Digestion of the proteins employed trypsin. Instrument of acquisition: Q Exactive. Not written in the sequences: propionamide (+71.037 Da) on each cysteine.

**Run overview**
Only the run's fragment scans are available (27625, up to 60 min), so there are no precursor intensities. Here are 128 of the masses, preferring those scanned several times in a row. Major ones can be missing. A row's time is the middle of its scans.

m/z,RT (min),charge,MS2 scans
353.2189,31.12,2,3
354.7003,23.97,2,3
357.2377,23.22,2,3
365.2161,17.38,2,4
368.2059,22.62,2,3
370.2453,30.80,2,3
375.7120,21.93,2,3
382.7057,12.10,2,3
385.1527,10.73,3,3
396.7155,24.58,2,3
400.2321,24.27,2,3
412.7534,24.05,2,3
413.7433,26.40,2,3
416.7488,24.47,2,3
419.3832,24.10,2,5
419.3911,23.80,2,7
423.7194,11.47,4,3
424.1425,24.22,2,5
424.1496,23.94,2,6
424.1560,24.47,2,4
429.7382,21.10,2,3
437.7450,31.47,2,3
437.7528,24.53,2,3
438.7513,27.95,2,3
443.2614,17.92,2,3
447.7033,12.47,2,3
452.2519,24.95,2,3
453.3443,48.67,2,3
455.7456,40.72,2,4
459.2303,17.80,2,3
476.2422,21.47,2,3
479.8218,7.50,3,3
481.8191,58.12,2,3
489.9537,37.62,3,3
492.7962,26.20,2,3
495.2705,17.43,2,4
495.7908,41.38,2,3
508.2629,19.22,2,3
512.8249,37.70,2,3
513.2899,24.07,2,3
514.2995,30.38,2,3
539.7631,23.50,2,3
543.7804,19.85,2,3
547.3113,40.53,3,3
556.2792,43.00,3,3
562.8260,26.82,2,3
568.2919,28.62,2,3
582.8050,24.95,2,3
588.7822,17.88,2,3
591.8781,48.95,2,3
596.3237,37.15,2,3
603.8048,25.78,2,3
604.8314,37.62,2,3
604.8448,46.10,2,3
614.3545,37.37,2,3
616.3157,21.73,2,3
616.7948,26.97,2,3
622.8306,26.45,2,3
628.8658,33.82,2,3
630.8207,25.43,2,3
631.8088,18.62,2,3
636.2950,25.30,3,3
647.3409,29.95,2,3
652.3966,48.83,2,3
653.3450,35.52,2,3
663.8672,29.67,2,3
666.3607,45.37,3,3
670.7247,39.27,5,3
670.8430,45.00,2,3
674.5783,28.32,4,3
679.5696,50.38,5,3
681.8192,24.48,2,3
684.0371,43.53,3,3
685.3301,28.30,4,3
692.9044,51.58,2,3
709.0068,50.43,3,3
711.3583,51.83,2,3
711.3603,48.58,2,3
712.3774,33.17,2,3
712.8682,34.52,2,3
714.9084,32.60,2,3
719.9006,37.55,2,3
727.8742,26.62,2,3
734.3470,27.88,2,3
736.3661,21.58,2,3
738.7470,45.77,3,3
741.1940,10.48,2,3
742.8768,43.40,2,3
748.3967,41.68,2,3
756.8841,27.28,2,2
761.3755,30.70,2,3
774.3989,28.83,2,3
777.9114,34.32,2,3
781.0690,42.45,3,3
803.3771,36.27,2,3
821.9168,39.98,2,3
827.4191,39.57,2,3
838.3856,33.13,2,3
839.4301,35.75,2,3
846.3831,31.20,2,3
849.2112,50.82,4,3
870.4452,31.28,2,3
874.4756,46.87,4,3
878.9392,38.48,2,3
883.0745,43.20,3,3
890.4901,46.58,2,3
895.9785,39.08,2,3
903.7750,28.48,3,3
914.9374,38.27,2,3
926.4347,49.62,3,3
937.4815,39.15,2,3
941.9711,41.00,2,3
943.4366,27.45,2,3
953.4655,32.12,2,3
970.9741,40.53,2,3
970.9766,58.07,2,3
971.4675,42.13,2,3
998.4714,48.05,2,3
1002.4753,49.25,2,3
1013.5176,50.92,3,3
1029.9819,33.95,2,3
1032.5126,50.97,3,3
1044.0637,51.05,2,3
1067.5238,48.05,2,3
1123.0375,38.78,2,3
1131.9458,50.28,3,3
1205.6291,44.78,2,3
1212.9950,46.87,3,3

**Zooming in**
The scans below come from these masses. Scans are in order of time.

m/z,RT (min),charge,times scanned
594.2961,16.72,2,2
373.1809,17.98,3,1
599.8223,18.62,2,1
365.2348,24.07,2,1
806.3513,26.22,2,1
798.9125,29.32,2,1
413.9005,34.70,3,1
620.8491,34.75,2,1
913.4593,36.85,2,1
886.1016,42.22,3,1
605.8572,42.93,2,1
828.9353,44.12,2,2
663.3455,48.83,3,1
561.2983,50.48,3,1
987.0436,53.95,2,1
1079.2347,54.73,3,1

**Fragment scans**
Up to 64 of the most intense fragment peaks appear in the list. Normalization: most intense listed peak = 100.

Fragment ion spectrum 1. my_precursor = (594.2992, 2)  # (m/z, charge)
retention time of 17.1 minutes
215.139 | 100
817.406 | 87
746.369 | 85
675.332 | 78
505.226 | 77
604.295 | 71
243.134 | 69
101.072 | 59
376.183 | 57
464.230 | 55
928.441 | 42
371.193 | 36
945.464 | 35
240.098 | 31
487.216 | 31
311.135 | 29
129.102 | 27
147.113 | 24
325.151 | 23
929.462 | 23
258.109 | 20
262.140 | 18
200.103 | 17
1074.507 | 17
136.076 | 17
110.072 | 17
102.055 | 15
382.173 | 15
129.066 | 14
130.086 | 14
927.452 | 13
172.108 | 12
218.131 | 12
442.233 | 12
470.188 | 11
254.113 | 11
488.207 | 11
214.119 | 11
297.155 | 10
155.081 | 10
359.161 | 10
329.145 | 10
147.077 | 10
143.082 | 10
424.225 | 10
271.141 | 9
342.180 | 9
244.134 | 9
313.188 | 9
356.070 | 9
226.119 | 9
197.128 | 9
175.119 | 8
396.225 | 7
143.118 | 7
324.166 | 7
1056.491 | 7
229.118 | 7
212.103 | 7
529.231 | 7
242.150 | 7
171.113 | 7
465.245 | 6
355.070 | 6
Fragment matches: 101.072 [immonium Q], 102.055 [immonium E], 129.102 [y1-H2O], 130.086 [y1-NH3], 143.082 [internal AA], 143.118 [internal AV-CO], 147.113 [y1], 171.113 [internal AV], 172.108 [internal QA-CO], 200.103 [internal QA], 214.119 [internal AAA], 215.139 [a2], 229.118 [internal VE], 240.098 [internal EQ-H2O], 242.150 [internal AAV], 243.134 [b2], 258.109 [internal EQ], 262.140 [y2], 271.141 [internal QAA], 311.135 [internal EQA-H2O], 313.188 [internal AAAV], 329.145 [internal EQA], 342.180 [internal QAAA], 359.161 [y3-NH3], 371.193 [b3], 376.183 [y3], 442.233 [b4], 464.230 [y9-H2O++], 487.216 [y4-H2O], 505.226 [y4], 604.295 [y5], 675.332 [y6], 746.369 [y7], 817.406 [y8], 927.452 [y9-H2O], 928.441 [y9-NH3], 945.464 [y9], 1056.491 [y10-H2O], 1074.507 [y10]
Call: IEQAAAVENDK
Probability correct: 0.99

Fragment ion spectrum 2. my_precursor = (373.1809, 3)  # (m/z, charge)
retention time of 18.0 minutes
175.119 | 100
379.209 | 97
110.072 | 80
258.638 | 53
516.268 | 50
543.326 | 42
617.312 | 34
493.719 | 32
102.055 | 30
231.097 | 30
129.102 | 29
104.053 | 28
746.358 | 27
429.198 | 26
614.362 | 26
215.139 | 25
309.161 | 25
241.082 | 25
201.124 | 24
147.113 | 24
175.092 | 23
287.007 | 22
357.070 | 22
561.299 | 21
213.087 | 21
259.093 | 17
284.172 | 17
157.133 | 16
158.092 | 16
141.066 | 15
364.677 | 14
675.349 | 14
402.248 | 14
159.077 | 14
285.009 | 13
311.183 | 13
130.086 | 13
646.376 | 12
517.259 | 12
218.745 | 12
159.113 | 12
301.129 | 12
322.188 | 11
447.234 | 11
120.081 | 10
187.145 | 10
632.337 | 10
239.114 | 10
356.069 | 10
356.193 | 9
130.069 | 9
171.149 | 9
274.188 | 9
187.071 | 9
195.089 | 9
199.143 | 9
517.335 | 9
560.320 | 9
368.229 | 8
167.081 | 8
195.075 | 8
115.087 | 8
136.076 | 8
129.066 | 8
Fragment matches: 102.055 [immonium E], 110.072 [immonium H], 120.081 [immonium F], 158.092 [y1-NH3], 175.119 [y1], 195.089 [internal HG], 213.087 [internal ET-H2O], 215.139 [a2], 231.097 [internal ET], 239.114 [internal TH], 241.082 [internal EE-H2O], 258.638 [y4++], 259.093 [internal EE], 309.161 [y5++], 322.188 [y2], 364.677 [y6-H2O++], 379.209 [y3], 429.198 [y7-H2O++], 493.719 [y8-H2O++], 516.268 [y4], 617.312 [y5], 746.358 [y6]
Call: IEEETHGFR
Probability correct: 0.99

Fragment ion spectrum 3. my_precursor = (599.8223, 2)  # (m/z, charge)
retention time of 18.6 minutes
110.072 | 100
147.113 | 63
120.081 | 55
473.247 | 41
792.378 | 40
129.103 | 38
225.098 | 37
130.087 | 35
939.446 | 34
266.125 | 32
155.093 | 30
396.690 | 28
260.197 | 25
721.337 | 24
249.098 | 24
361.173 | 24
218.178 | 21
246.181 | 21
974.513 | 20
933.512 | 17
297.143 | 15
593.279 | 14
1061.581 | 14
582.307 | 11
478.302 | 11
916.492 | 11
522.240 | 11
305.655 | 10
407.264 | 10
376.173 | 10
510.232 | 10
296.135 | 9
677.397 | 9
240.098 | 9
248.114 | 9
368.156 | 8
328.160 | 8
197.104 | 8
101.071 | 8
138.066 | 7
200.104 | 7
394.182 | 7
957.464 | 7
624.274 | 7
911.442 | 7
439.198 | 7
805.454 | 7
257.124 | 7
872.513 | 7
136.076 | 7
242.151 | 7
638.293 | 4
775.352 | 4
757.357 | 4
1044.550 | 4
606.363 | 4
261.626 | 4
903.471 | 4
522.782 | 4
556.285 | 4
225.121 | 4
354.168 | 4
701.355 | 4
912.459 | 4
Fragment matches: 101.071 [immonium Q], 110.072 [immonium H], 120.081 [immonium F], 129.103 [y1-H2O], 130.087 [y1-NH3], 147.113 [y1], 200.104 [internal QA], 248.114 [b2-H2O], 249.098 [b2-NH3], 257.124 [internal QQ], 260.197 [y2], 266.125 [b2], 297.143 [b5++], 328.160 [internal QQA], 361.173 [b6++], 376.173 [b3-H2O], 394.182 [b3], 396.690 [b7++], 407.264 [y3], 478.302 [y4], 522.240 [b4], 522.782 [y9-NH3++], 593.279 [b5], 606.363 [y5], 677.397 [y6], 721.337 [b6], 775.352 [b7-NH3], 792.378 [b7], 805.454 [y7], 911.442 [a8], 916.492 [y8-NH3], 933.512 [y8], 939.446 [b8], 1044.550 [y9-NH3], 1061.581 [y9]
Call: HQQQAQAFIK
Probability correct: 0.99

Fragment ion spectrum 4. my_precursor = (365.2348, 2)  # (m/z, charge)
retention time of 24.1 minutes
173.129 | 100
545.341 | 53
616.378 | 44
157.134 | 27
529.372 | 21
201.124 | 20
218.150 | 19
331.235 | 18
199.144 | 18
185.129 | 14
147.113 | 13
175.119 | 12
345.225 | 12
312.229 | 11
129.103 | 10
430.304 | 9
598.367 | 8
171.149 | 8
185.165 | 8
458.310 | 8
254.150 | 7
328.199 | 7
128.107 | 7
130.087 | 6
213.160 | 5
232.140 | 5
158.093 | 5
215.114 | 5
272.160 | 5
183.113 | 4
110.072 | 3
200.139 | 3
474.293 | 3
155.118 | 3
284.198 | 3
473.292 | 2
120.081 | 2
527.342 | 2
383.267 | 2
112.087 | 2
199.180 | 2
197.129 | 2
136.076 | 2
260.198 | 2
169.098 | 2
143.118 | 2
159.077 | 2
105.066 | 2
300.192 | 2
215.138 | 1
Fragment matches: 112.087 [immonium R-NH3], 157.134 [a2], 158.093 [y1-NH3], 159.077 [internal AS], 173.129 [internal SL-CO], 175.119 [y1], 183.113 [internal SL-H2O], 185.129 [b2], 201.124 [internal SL], 215.114 [y2-NH3], 232.140 [y2], 254.150 [b3-H2O], 272.160 [b3], 284.198 [internal LLG], 328.199 [y3-NH3], 345.225 [y3], 458.310 [y4], 545.341 [y5], 598.367 [y6-H2O], 616.378 [y6]
Call: IASLLGR
Probability correct: 0.60
Other possibilities: IASLIGR, 0.30; IASIIGR, 0.05

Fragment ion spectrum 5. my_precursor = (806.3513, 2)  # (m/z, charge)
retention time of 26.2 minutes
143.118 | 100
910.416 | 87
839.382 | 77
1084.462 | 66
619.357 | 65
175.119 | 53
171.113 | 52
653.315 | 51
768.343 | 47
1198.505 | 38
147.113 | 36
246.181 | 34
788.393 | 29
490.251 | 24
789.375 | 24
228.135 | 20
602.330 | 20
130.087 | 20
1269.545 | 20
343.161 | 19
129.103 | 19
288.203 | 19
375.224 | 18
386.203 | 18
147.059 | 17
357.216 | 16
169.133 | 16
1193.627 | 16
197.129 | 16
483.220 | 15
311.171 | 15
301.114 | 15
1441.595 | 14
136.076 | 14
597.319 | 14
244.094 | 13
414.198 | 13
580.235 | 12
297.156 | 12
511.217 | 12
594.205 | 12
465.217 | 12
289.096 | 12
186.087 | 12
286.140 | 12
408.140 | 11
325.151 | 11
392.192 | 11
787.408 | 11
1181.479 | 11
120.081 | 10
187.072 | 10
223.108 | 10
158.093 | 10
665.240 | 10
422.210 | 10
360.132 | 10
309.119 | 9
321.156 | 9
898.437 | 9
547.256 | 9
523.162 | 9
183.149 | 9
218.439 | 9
Fragment matches: 129.103 [y1-H2O], 130.087 [y1-NH3], 136.076 [immonium Y], 143.118 [a2], 147.113 [y1], 158.093 [internal AN-CO], 171.113 [b2], 186.087 [internal AN], 187.072 [internal DA], 228.135 [b3], 244.094 [internal GDA], 246.181 [y2], 286.140 [internal LGD], 289.096 [internal NC], 301.114 [internal DAN], 325.151 [b4-H2O], 343.161 [b4], 357.216 [y3-H2O], 360.132 [internal ANC], 375.224 [y3], 386.203 [a5], 408.140 [internal YDE], 414.198 [b5], 490.251 [y4], 511.217 [b6-NH3], 653.315 [y5], 768.343 [y6], 839.382 [y7], 910.416 [y8], 1084.462 [y9], 1181.479 [y10-NH3], 1198.505 [y10], 1269.545 [y11], 1441.595 [y13]
Call: GLGDANCAADYDEVK
Probability correct: 0.99

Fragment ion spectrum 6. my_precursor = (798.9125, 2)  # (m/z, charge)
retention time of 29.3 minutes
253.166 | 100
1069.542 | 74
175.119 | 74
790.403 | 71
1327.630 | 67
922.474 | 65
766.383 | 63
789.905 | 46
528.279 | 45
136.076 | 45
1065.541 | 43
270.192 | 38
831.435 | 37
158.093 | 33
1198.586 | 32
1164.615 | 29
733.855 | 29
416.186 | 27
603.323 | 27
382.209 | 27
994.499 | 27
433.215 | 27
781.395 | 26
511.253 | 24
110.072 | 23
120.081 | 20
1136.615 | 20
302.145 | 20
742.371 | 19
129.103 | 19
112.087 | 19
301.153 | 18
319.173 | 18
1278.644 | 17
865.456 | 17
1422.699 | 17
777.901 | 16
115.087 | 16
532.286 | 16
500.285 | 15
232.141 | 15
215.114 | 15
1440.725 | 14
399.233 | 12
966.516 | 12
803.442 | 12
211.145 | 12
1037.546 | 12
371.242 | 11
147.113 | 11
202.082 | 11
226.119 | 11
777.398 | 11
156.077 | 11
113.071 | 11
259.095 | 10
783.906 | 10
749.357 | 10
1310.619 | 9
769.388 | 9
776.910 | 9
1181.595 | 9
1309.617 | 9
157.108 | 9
Fragment matches: 112.087 [immonium R-NH3], 120.081 [immonium F], 136.076 [immonium Y], 157.108 [y1-H2O], 158.093 [y1-NH3], 175.119 [y1], 202.082 [internal NS], 215.114 [y2-NH3], 232.141 [y2], 253.166 [b2-NH3], 259.095 [internal EE], 270.192 [b2], 301.153 [internal VNS], 302.145 [y3-NH3], 319.173 [y3], 371.242 [a3], 382.209 [b3-NH3], 399.233 [b3], 416.186 [y4-NH3], 433.215 [y4], 500.285 [a4], 511.253 [b4-NH3], 528.279 [b4], 532.286 [y5], 603.323 [y6], 733.855 [y13-NH3++], 742.371 [y13++], 749.357 [y7-NH3], 766.383 [y7], 789.905 [prec-H2O++], 790.403 [prec-NH3++], 803.442 [a7], 831.435 [b7], 865.456 [y8], 922.474 [y9], 994.499 [b8], 1037.546 [a9], 1065.541 [b9], 1069.542 [y10], 1136.615 [a10], 1164.615 [b10], 1198.586 [y11], 1278.644 [b11], 1309.617 [y12-H2O], 1310.619 [y12-NH3], 1327.630 [y12], 1422.699 [b13]
Call: LREEFGVYAVNSGR
Probability correct: 0.99

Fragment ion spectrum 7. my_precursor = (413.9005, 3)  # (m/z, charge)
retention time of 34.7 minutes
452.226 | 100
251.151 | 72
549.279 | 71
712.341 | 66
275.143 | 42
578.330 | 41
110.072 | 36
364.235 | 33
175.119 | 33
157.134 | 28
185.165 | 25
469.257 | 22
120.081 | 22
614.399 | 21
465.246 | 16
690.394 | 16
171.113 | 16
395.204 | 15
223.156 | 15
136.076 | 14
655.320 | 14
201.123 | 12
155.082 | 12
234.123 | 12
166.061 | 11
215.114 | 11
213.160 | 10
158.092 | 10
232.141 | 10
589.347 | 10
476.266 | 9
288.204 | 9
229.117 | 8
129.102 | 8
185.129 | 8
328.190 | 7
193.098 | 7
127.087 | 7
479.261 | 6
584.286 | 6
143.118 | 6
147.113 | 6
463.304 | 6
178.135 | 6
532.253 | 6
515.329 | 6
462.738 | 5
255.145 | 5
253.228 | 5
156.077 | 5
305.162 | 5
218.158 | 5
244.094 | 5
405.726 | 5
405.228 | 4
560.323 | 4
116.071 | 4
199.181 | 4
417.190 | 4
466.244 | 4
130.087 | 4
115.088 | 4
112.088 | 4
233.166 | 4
Fragment matches: 110.072 [immonium H], 112.088 [immonium R-NH3], 127.087 [internal PG-CO], 136.076 [immonium Y], 155.082 [internal PG], 158.092 [y1-NH3], 175.119 [y1], 185.165 [internal LV-CO], 201.123 [internal DL-CO], 213.160 [internal LV], 215.114 [y2-NH3], 223.156 [a2], 229.117 [internal DL], 232.141 [y2], 251.151 [b2], 275.143 [y5++], 328.190 [internal LVD], 364.235 [b3], 395.204 [y3], 452.226 [y4], 463.304 [b4], 465.246 [internal HLVD], 532.253 [y5-NH3], 549.279 [y5], 560.323 [b5-H2O], 578.330 [b5]
Call: LHLVDLPGYGR
Probability correct: 0.99

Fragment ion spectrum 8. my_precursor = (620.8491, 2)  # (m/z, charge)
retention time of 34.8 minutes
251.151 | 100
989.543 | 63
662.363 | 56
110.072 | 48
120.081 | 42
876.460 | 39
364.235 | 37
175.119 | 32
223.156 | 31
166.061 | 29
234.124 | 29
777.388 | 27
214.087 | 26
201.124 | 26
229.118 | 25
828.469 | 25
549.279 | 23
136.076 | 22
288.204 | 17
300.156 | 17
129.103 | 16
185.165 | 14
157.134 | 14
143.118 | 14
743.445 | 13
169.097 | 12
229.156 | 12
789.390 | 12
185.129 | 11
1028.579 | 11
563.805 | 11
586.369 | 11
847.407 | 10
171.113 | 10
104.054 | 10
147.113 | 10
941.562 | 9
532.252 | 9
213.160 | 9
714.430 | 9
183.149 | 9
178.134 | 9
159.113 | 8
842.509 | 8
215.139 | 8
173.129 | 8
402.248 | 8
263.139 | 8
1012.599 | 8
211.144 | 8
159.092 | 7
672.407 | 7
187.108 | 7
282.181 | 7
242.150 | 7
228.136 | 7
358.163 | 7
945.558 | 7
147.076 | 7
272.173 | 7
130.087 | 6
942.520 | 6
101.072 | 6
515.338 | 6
Fragment matches: 110.072 [immonium H], 136.076 [immonium Y], 175.119 [y1], 183.149 [internal LP-CO], 185.165 [internal LV-CO], 201.124 [internal DL-CO], 211.144 [internal LP], 213.160 [internal LV], 223.156 [a2], 229.118 [internal DL], 251.151 [b2], 364.235 [b3], 532.252 [y5-NH3], 549.279 [y5], 563.805 [y10++], 662.363 [y6], 777.388 [y7], 876.460 [y8], 989.543 [y9]
Call: LHLVDLPGYGR isolated at M+1
Probability correct: 0.99

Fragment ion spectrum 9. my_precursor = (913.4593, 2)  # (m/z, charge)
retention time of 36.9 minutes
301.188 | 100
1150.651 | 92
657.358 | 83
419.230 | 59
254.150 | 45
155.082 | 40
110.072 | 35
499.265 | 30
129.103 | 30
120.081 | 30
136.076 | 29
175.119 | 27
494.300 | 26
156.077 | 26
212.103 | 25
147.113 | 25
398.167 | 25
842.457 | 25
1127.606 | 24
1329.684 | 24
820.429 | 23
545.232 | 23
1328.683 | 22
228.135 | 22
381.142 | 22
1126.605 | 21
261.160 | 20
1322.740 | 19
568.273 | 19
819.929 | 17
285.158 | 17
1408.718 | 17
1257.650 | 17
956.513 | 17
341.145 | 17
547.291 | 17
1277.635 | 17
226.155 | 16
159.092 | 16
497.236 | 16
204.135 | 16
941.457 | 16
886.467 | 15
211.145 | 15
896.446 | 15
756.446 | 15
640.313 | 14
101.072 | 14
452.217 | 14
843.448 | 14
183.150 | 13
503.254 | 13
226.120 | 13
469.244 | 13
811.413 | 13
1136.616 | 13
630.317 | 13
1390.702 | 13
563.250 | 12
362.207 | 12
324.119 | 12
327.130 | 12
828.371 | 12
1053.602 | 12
Fragment matches: -
Call: unknown

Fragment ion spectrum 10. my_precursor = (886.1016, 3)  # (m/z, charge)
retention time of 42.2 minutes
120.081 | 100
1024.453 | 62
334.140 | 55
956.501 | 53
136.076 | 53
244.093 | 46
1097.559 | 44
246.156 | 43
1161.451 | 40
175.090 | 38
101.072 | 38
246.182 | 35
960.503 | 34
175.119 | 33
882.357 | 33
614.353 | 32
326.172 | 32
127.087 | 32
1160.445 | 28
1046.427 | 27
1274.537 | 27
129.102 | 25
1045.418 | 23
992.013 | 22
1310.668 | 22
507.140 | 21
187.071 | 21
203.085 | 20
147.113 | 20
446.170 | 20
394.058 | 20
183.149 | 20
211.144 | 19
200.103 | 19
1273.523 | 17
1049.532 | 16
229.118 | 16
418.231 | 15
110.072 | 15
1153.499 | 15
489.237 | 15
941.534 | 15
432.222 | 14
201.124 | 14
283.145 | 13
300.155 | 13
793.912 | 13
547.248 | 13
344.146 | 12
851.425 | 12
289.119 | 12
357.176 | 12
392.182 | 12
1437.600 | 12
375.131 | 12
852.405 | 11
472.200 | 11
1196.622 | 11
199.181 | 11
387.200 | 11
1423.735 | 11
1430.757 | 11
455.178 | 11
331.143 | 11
Fragment matches: 101.072 [immonium Q], 110.072 [immonium H], 129.102 [y1-H2O], 136.076 [immonium Y], 147.113 [y1], 175.090 [a2], 203.085 [b2], 246.182 [y2], 300.155 [internal LDA], 326.172 [internal PID], 331.143 [b3], 344.146 [internal DLD], 357.176 [internal QDL], 375.131 [internal MQD], 392.182 [internal IDY], 418.231 [y4], 446.170 [b4], 489.237 [internal PIDY], 614.353 [y6], 793.912 [y15++], 851.425 [y16++], 956.501 [y18++], 960.503 [y10], 992.013 [y19++], 1049.532 [y20++], 1097.559 [y11], 1196.622 [y12], 1310.668 [y13], 1423.735 [y14]
Call: AMQDLDAPIDYINVHGTSTPVGDVK
Probability correct: 0.99

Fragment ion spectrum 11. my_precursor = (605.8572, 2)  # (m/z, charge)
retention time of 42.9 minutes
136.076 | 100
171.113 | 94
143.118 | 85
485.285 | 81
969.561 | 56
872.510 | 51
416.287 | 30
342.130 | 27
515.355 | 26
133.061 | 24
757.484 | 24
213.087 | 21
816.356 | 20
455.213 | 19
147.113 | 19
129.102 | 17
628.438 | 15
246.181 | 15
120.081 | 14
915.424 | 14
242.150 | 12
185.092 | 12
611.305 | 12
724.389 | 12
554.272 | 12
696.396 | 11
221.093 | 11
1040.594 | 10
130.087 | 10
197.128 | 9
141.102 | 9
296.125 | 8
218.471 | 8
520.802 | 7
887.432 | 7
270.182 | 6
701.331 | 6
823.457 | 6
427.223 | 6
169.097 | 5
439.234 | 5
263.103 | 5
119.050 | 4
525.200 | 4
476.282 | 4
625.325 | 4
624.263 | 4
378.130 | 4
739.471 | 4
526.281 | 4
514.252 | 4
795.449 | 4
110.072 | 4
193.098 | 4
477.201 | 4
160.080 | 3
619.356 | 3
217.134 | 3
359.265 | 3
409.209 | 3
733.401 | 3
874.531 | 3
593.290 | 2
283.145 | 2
Fragment matches: 129.102 [y1-H2O], 130.087 [y1-NH3], 141.102 [internal AP-CO], 143.118 [a2], 147.113 [y1], 169.097 [internal AP], 171.113 [b2], 185.092 [internal PD-CO], 213.087 [internal PD], 242.150 [b3], 246.181 [y2], 270.182 [internal IVG], 342.130 [internal PDE], 359.265 [y3], 416.287 [y4], 455.213 [internal PDEI], 476.282 [y9-H2O++], 485.285 [y9++], 515.355 [y5], 520.802 [y10++], 611.305 [internal PDEIVG], 628.438 [y6], 739.471 [y7-H2O], 757.484 [y7], 872.510 [y8], 969.561 [y9], 1040.594 [y10]
Call: GLAPDEIVGLVK
Probability correct: 0.99
Probable second peptide in the scan: KYFDFDVYGG (2+, m/z 605.78): 133.061 [y2], 296.125 [y3], 439.234 [b3], 701.331 [b5], 816.356 [b6], 915.424 [b7]

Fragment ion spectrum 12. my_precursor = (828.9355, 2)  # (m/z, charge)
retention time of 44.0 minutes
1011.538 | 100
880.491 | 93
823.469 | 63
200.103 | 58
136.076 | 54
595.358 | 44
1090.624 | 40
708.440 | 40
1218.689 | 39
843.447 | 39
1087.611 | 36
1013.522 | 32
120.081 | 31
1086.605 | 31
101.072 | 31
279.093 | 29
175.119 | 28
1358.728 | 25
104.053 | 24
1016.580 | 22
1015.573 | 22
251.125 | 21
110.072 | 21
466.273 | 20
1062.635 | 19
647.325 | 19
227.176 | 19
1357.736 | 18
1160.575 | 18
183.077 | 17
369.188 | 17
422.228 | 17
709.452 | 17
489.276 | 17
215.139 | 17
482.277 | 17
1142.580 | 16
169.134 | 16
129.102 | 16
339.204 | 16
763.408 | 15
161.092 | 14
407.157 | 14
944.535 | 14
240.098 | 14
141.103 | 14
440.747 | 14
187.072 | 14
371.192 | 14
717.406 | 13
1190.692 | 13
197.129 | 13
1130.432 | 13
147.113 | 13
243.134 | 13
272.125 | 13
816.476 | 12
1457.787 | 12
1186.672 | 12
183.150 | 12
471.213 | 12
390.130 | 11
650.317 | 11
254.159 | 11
Fragment matches: 101.072 [immonium Q], 136.076 [immonium Y], 161.092 [y2], 254.159 [b2], 339.204 [internal PLQ], 369.188 [b3], 407.157 [internal QYD], 440.747 [b8++], 482.277 [b4], 489.276 [b9++], 595.358 [b5], 708.440 [b6], 823.469 [b7], 880.491 [b8], 1062.635 [a10], 1090.624 [b10], 1190.692 [a11], 1218.689 [b11]
Call: RPDLIIDGPLQYDAA
Probability correct: 0.99

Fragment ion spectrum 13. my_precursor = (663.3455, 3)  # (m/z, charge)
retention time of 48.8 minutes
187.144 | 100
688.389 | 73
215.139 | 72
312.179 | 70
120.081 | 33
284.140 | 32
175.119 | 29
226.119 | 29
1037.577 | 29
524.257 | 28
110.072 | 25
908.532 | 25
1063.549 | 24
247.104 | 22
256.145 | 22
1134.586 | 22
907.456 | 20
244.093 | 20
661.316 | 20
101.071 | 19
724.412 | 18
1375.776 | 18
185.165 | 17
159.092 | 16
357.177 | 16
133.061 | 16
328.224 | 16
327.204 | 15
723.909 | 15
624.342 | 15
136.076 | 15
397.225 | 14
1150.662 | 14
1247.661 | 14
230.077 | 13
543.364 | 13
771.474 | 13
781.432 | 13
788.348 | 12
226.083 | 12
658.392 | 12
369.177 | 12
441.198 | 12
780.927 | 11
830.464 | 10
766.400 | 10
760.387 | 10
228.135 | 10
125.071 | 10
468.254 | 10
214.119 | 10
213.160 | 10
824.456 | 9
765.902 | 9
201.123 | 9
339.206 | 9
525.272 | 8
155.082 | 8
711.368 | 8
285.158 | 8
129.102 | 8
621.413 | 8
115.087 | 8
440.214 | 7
Fragment matches: 101.071 [a1], 110.072 [immonium H], 120.081 [immonium F], 159.092 [immonium W], 175.119 [y1], 226.083 [b2-H2O], 228.135 [internal AGV], 244.093 [b2], 312.179 [y2], 357.177 [b3], 397.225 [internal PWL], 440.214 [b4-H2O], 441.198 [b4-NH3], 524.257 [y4], 624.342 [y11++], 661.316 [y5], 760.387 [y6], 765.902 [y13++], 766.400 [y13++ M+1], 907.456 [y7], 1063.549 [y9], 1134.586 [y10], 1247.661 [y11]
Call: QDLTPWLAGVFVHPDHR
Probability correct: 0.99

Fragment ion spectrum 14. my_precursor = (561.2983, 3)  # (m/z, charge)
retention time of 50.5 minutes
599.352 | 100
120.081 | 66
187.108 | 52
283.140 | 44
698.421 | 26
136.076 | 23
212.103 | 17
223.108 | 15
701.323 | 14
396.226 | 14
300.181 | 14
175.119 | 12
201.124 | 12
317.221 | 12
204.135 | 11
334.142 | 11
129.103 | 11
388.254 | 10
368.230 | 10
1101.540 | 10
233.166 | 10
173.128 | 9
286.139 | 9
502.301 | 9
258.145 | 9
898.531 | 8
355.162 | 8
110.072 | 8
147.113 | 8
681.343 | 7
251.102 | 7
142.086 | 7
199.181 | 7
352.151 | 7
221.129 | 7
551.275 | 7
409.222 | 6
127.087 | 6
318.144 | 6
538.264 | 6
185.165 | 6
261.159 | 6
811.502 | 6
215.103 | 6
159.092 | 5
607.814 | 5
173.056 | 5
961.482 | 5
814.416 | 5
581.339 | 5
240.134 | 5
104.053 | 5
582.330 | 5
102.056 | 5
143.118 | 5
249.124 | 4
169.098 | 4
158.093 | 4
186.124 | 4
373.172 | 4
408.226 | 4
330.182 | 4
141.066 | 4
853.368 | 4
Fragment matches: 120.081 [immonium F], 129.103 [y1-H2O], 136.076 [immonium Y], 147.113 [y1], 173.056 [b2], 173.128 [internal IS-CO], 186.124 [y2-H2O], 187.108 [y2-NH3], 201.124 [internal IS], 204.135 [y2], 212.103 [internal PN], 221.129 [internal TF-CO], 223.108 [internal SY-CO], 249.124 [internal TF], 251.102 [internal SY], 258.145 [a3], 283.140 [internal PNA], 286.139 [b3], 300.181 [y6++], 317.221 [y3], 334.142 [internal SYT-H2O], 352.151 [internal SYT], 355.162 [b4-H2O], 373.172 [b4], 388.254 [y4], 396.226 [internal PNAL], 502.301 [y5], 582.330 [y6-NH3], 599.352 [y6], 698.421 [y7], 811.502 [y8], 853.368 [b8-H2O], 898.531 [y9]
Call: DGISYTFSIVPNALGK
Probability correct: 0.99

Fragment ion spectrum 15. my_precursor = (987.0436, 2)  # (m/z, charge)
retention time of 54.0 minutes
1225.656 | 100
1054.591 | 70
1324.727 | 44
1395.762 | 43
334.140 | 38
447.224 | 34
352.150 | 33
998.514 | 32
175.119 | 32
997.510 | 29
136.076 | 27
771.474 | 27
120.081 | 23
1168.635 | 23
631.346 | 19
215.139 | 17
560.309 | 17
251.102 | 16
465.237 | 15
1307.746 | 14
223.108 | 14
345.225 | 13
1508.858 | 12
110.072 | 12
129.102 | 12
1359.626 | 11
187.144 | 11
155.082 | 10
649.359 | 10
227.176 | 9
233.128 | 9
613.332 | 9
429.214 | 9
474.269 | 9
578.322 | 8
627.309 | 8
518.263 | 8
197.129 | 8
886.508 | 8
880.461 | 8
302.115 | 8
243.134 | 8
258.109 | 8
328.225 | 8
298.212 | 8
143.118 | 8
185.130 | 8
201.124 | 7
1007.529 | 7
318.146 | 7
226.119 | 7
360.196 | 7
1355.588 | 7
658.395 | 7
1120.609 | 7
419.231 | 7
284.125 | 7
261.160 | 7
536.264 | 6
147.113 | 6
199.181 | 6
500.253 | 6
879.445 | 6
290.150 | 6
Fragment matches: 136.076 [immonium Y], 175.119 [y1], 185.130 [internal LA], 187.144 [internal TL-CO], 197.129 [internal TL-H2O], 199.181 [internal LL-CO], 215.139 [internal TL], 223.108 [a2], 227.176 [internal LL], 243.134 [internal IE], 251.102 [b2], 284.125 [internal PAD], 298.212 [internal LLA], 328.225 [internal TLL], 334.140 [b3-H2O], 345.225 [y3], 352.150 [b3], 447.224 [b4-H2O], 465.237 [b4], 474.269 [y4], 560.309 [b5-H2O], 578.322 [b5], 613.332 [y12++], 631.346 [b6-H2O], 649.359 [b6], 658.395 [y6], 771.474 [y7], 886.508 [y8], 1054.591 [y10], 1168.635 [y11], 1225.656 [y12], 1324.727 [y13], 1395.762 [y14], 1508.858 [y15]
Call: SYTLLAVGNPADLAIEAVR
Probability correct: 0.99

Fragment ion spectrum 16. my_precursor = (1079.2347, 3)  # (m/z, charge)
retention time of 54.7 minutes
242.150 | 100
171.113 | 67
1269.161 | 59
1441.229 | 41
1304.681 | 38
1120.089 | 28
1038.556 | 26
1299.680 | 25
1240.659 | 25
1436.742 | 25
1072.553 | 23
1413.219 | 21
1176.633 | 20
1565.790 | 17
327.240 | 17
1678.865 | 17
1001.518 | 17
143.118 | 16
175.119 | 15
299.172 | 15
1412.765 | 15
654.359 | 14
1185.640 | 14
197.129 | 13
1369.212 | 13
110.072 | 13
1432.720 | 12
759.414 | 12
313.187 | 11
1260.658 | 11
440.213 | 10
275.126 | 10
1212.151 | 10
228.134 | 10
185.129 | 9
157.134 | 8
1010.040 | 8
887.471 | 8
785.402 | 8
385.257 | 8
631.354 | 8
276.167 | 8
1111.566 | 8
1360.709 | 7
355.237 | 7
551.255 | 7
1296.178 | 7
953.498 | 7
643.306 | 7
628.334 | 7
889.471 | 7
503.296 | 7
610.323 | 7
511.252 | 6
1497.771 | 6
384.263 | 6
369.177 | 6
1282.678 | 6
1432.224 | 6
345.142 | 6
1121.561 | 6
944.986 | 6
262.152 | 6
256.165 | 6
Fragment matches: 110.072 [immonium H], 143.118 [a2], 157.134 [internal AL-CO], 171.113 [b2], 175.119 [y1], 185.129 [internal AL], 228.134 [internal QV], 242.150 [b3], 256.165 [internal AAL], 276.167 [y2], 299.172 [internal GLQ], 313.187 [internal AALG], 327.240 [a4], 345.142 [internal GSEA], 355.237 [b4], 503.296 [y4], 610.323 [b7-H2O], 628.334 [b7], 631.354 [y5], 759.414 [y6], 887.471 [y7], 889.471 [y15++], 944.986 [y16-NH3++], 953.498 [y16++], 1001.518 [y8], 1010.040 [y17++], 1038.556 [y18++], 1072.553 [y9], 1111.566 [y19-NH3++], 1120.089 [y19++], 1176.633 [y20++], 1185.640 [y10], 1212.151 [y21++], 1240.659 [y22++], 1260.658 [y23-NH3++], 1269.161 [y23++], 1296.178 [y24-NH3++], 1299.680 [y11], 1304.681 [y24++], 1360.709 [y25-NH3++], 1369.212 [y25++], 1432.224 [y27-H2O++], 1432.720 [y27-NH3++], 1436.742 [y12], 1441.229 [y27++], 1497.771 [y28++], 1565.790 [y13], 1678.865 [y14]
Call: VAALGSEAGGALYGLQVLEHNLANQQQNITR
Probability correct: 0.99

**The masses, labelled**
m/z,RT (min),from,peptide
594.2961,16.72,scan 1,IEQAAAVENDK
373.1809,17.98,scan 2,IEEETHGFR
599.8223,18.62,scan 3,HQQQAQAFIK
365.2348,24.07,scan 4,IASLLGR (I or L uncertain)
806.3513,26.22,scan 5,GLGDANCAADYDEVK
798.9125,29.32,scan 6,LREEFGVYAVNSGR
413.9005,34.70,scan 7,LHLVDLPGYGR
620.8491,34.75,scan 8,LHLVDLPGYGR isolated at M+1
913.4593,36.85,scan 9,unlabelled
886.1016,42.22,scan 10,AMQDLDAPIDYINVHGTSTPVGDVK
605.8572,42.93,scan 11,GLAPDEIVGLVK
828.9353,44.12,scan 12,RPDLIIDGPLQYDAA
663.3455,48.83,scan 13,QDLTPWLAGVFVHPDHR
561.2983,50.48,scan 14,DGISYTFSIVPNALGK
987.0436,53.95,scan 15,SYTLLAVGNPADLAIEAVR
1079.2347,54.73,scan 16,VAALGSEAGGALYGLQVLEHNLANQQQNITR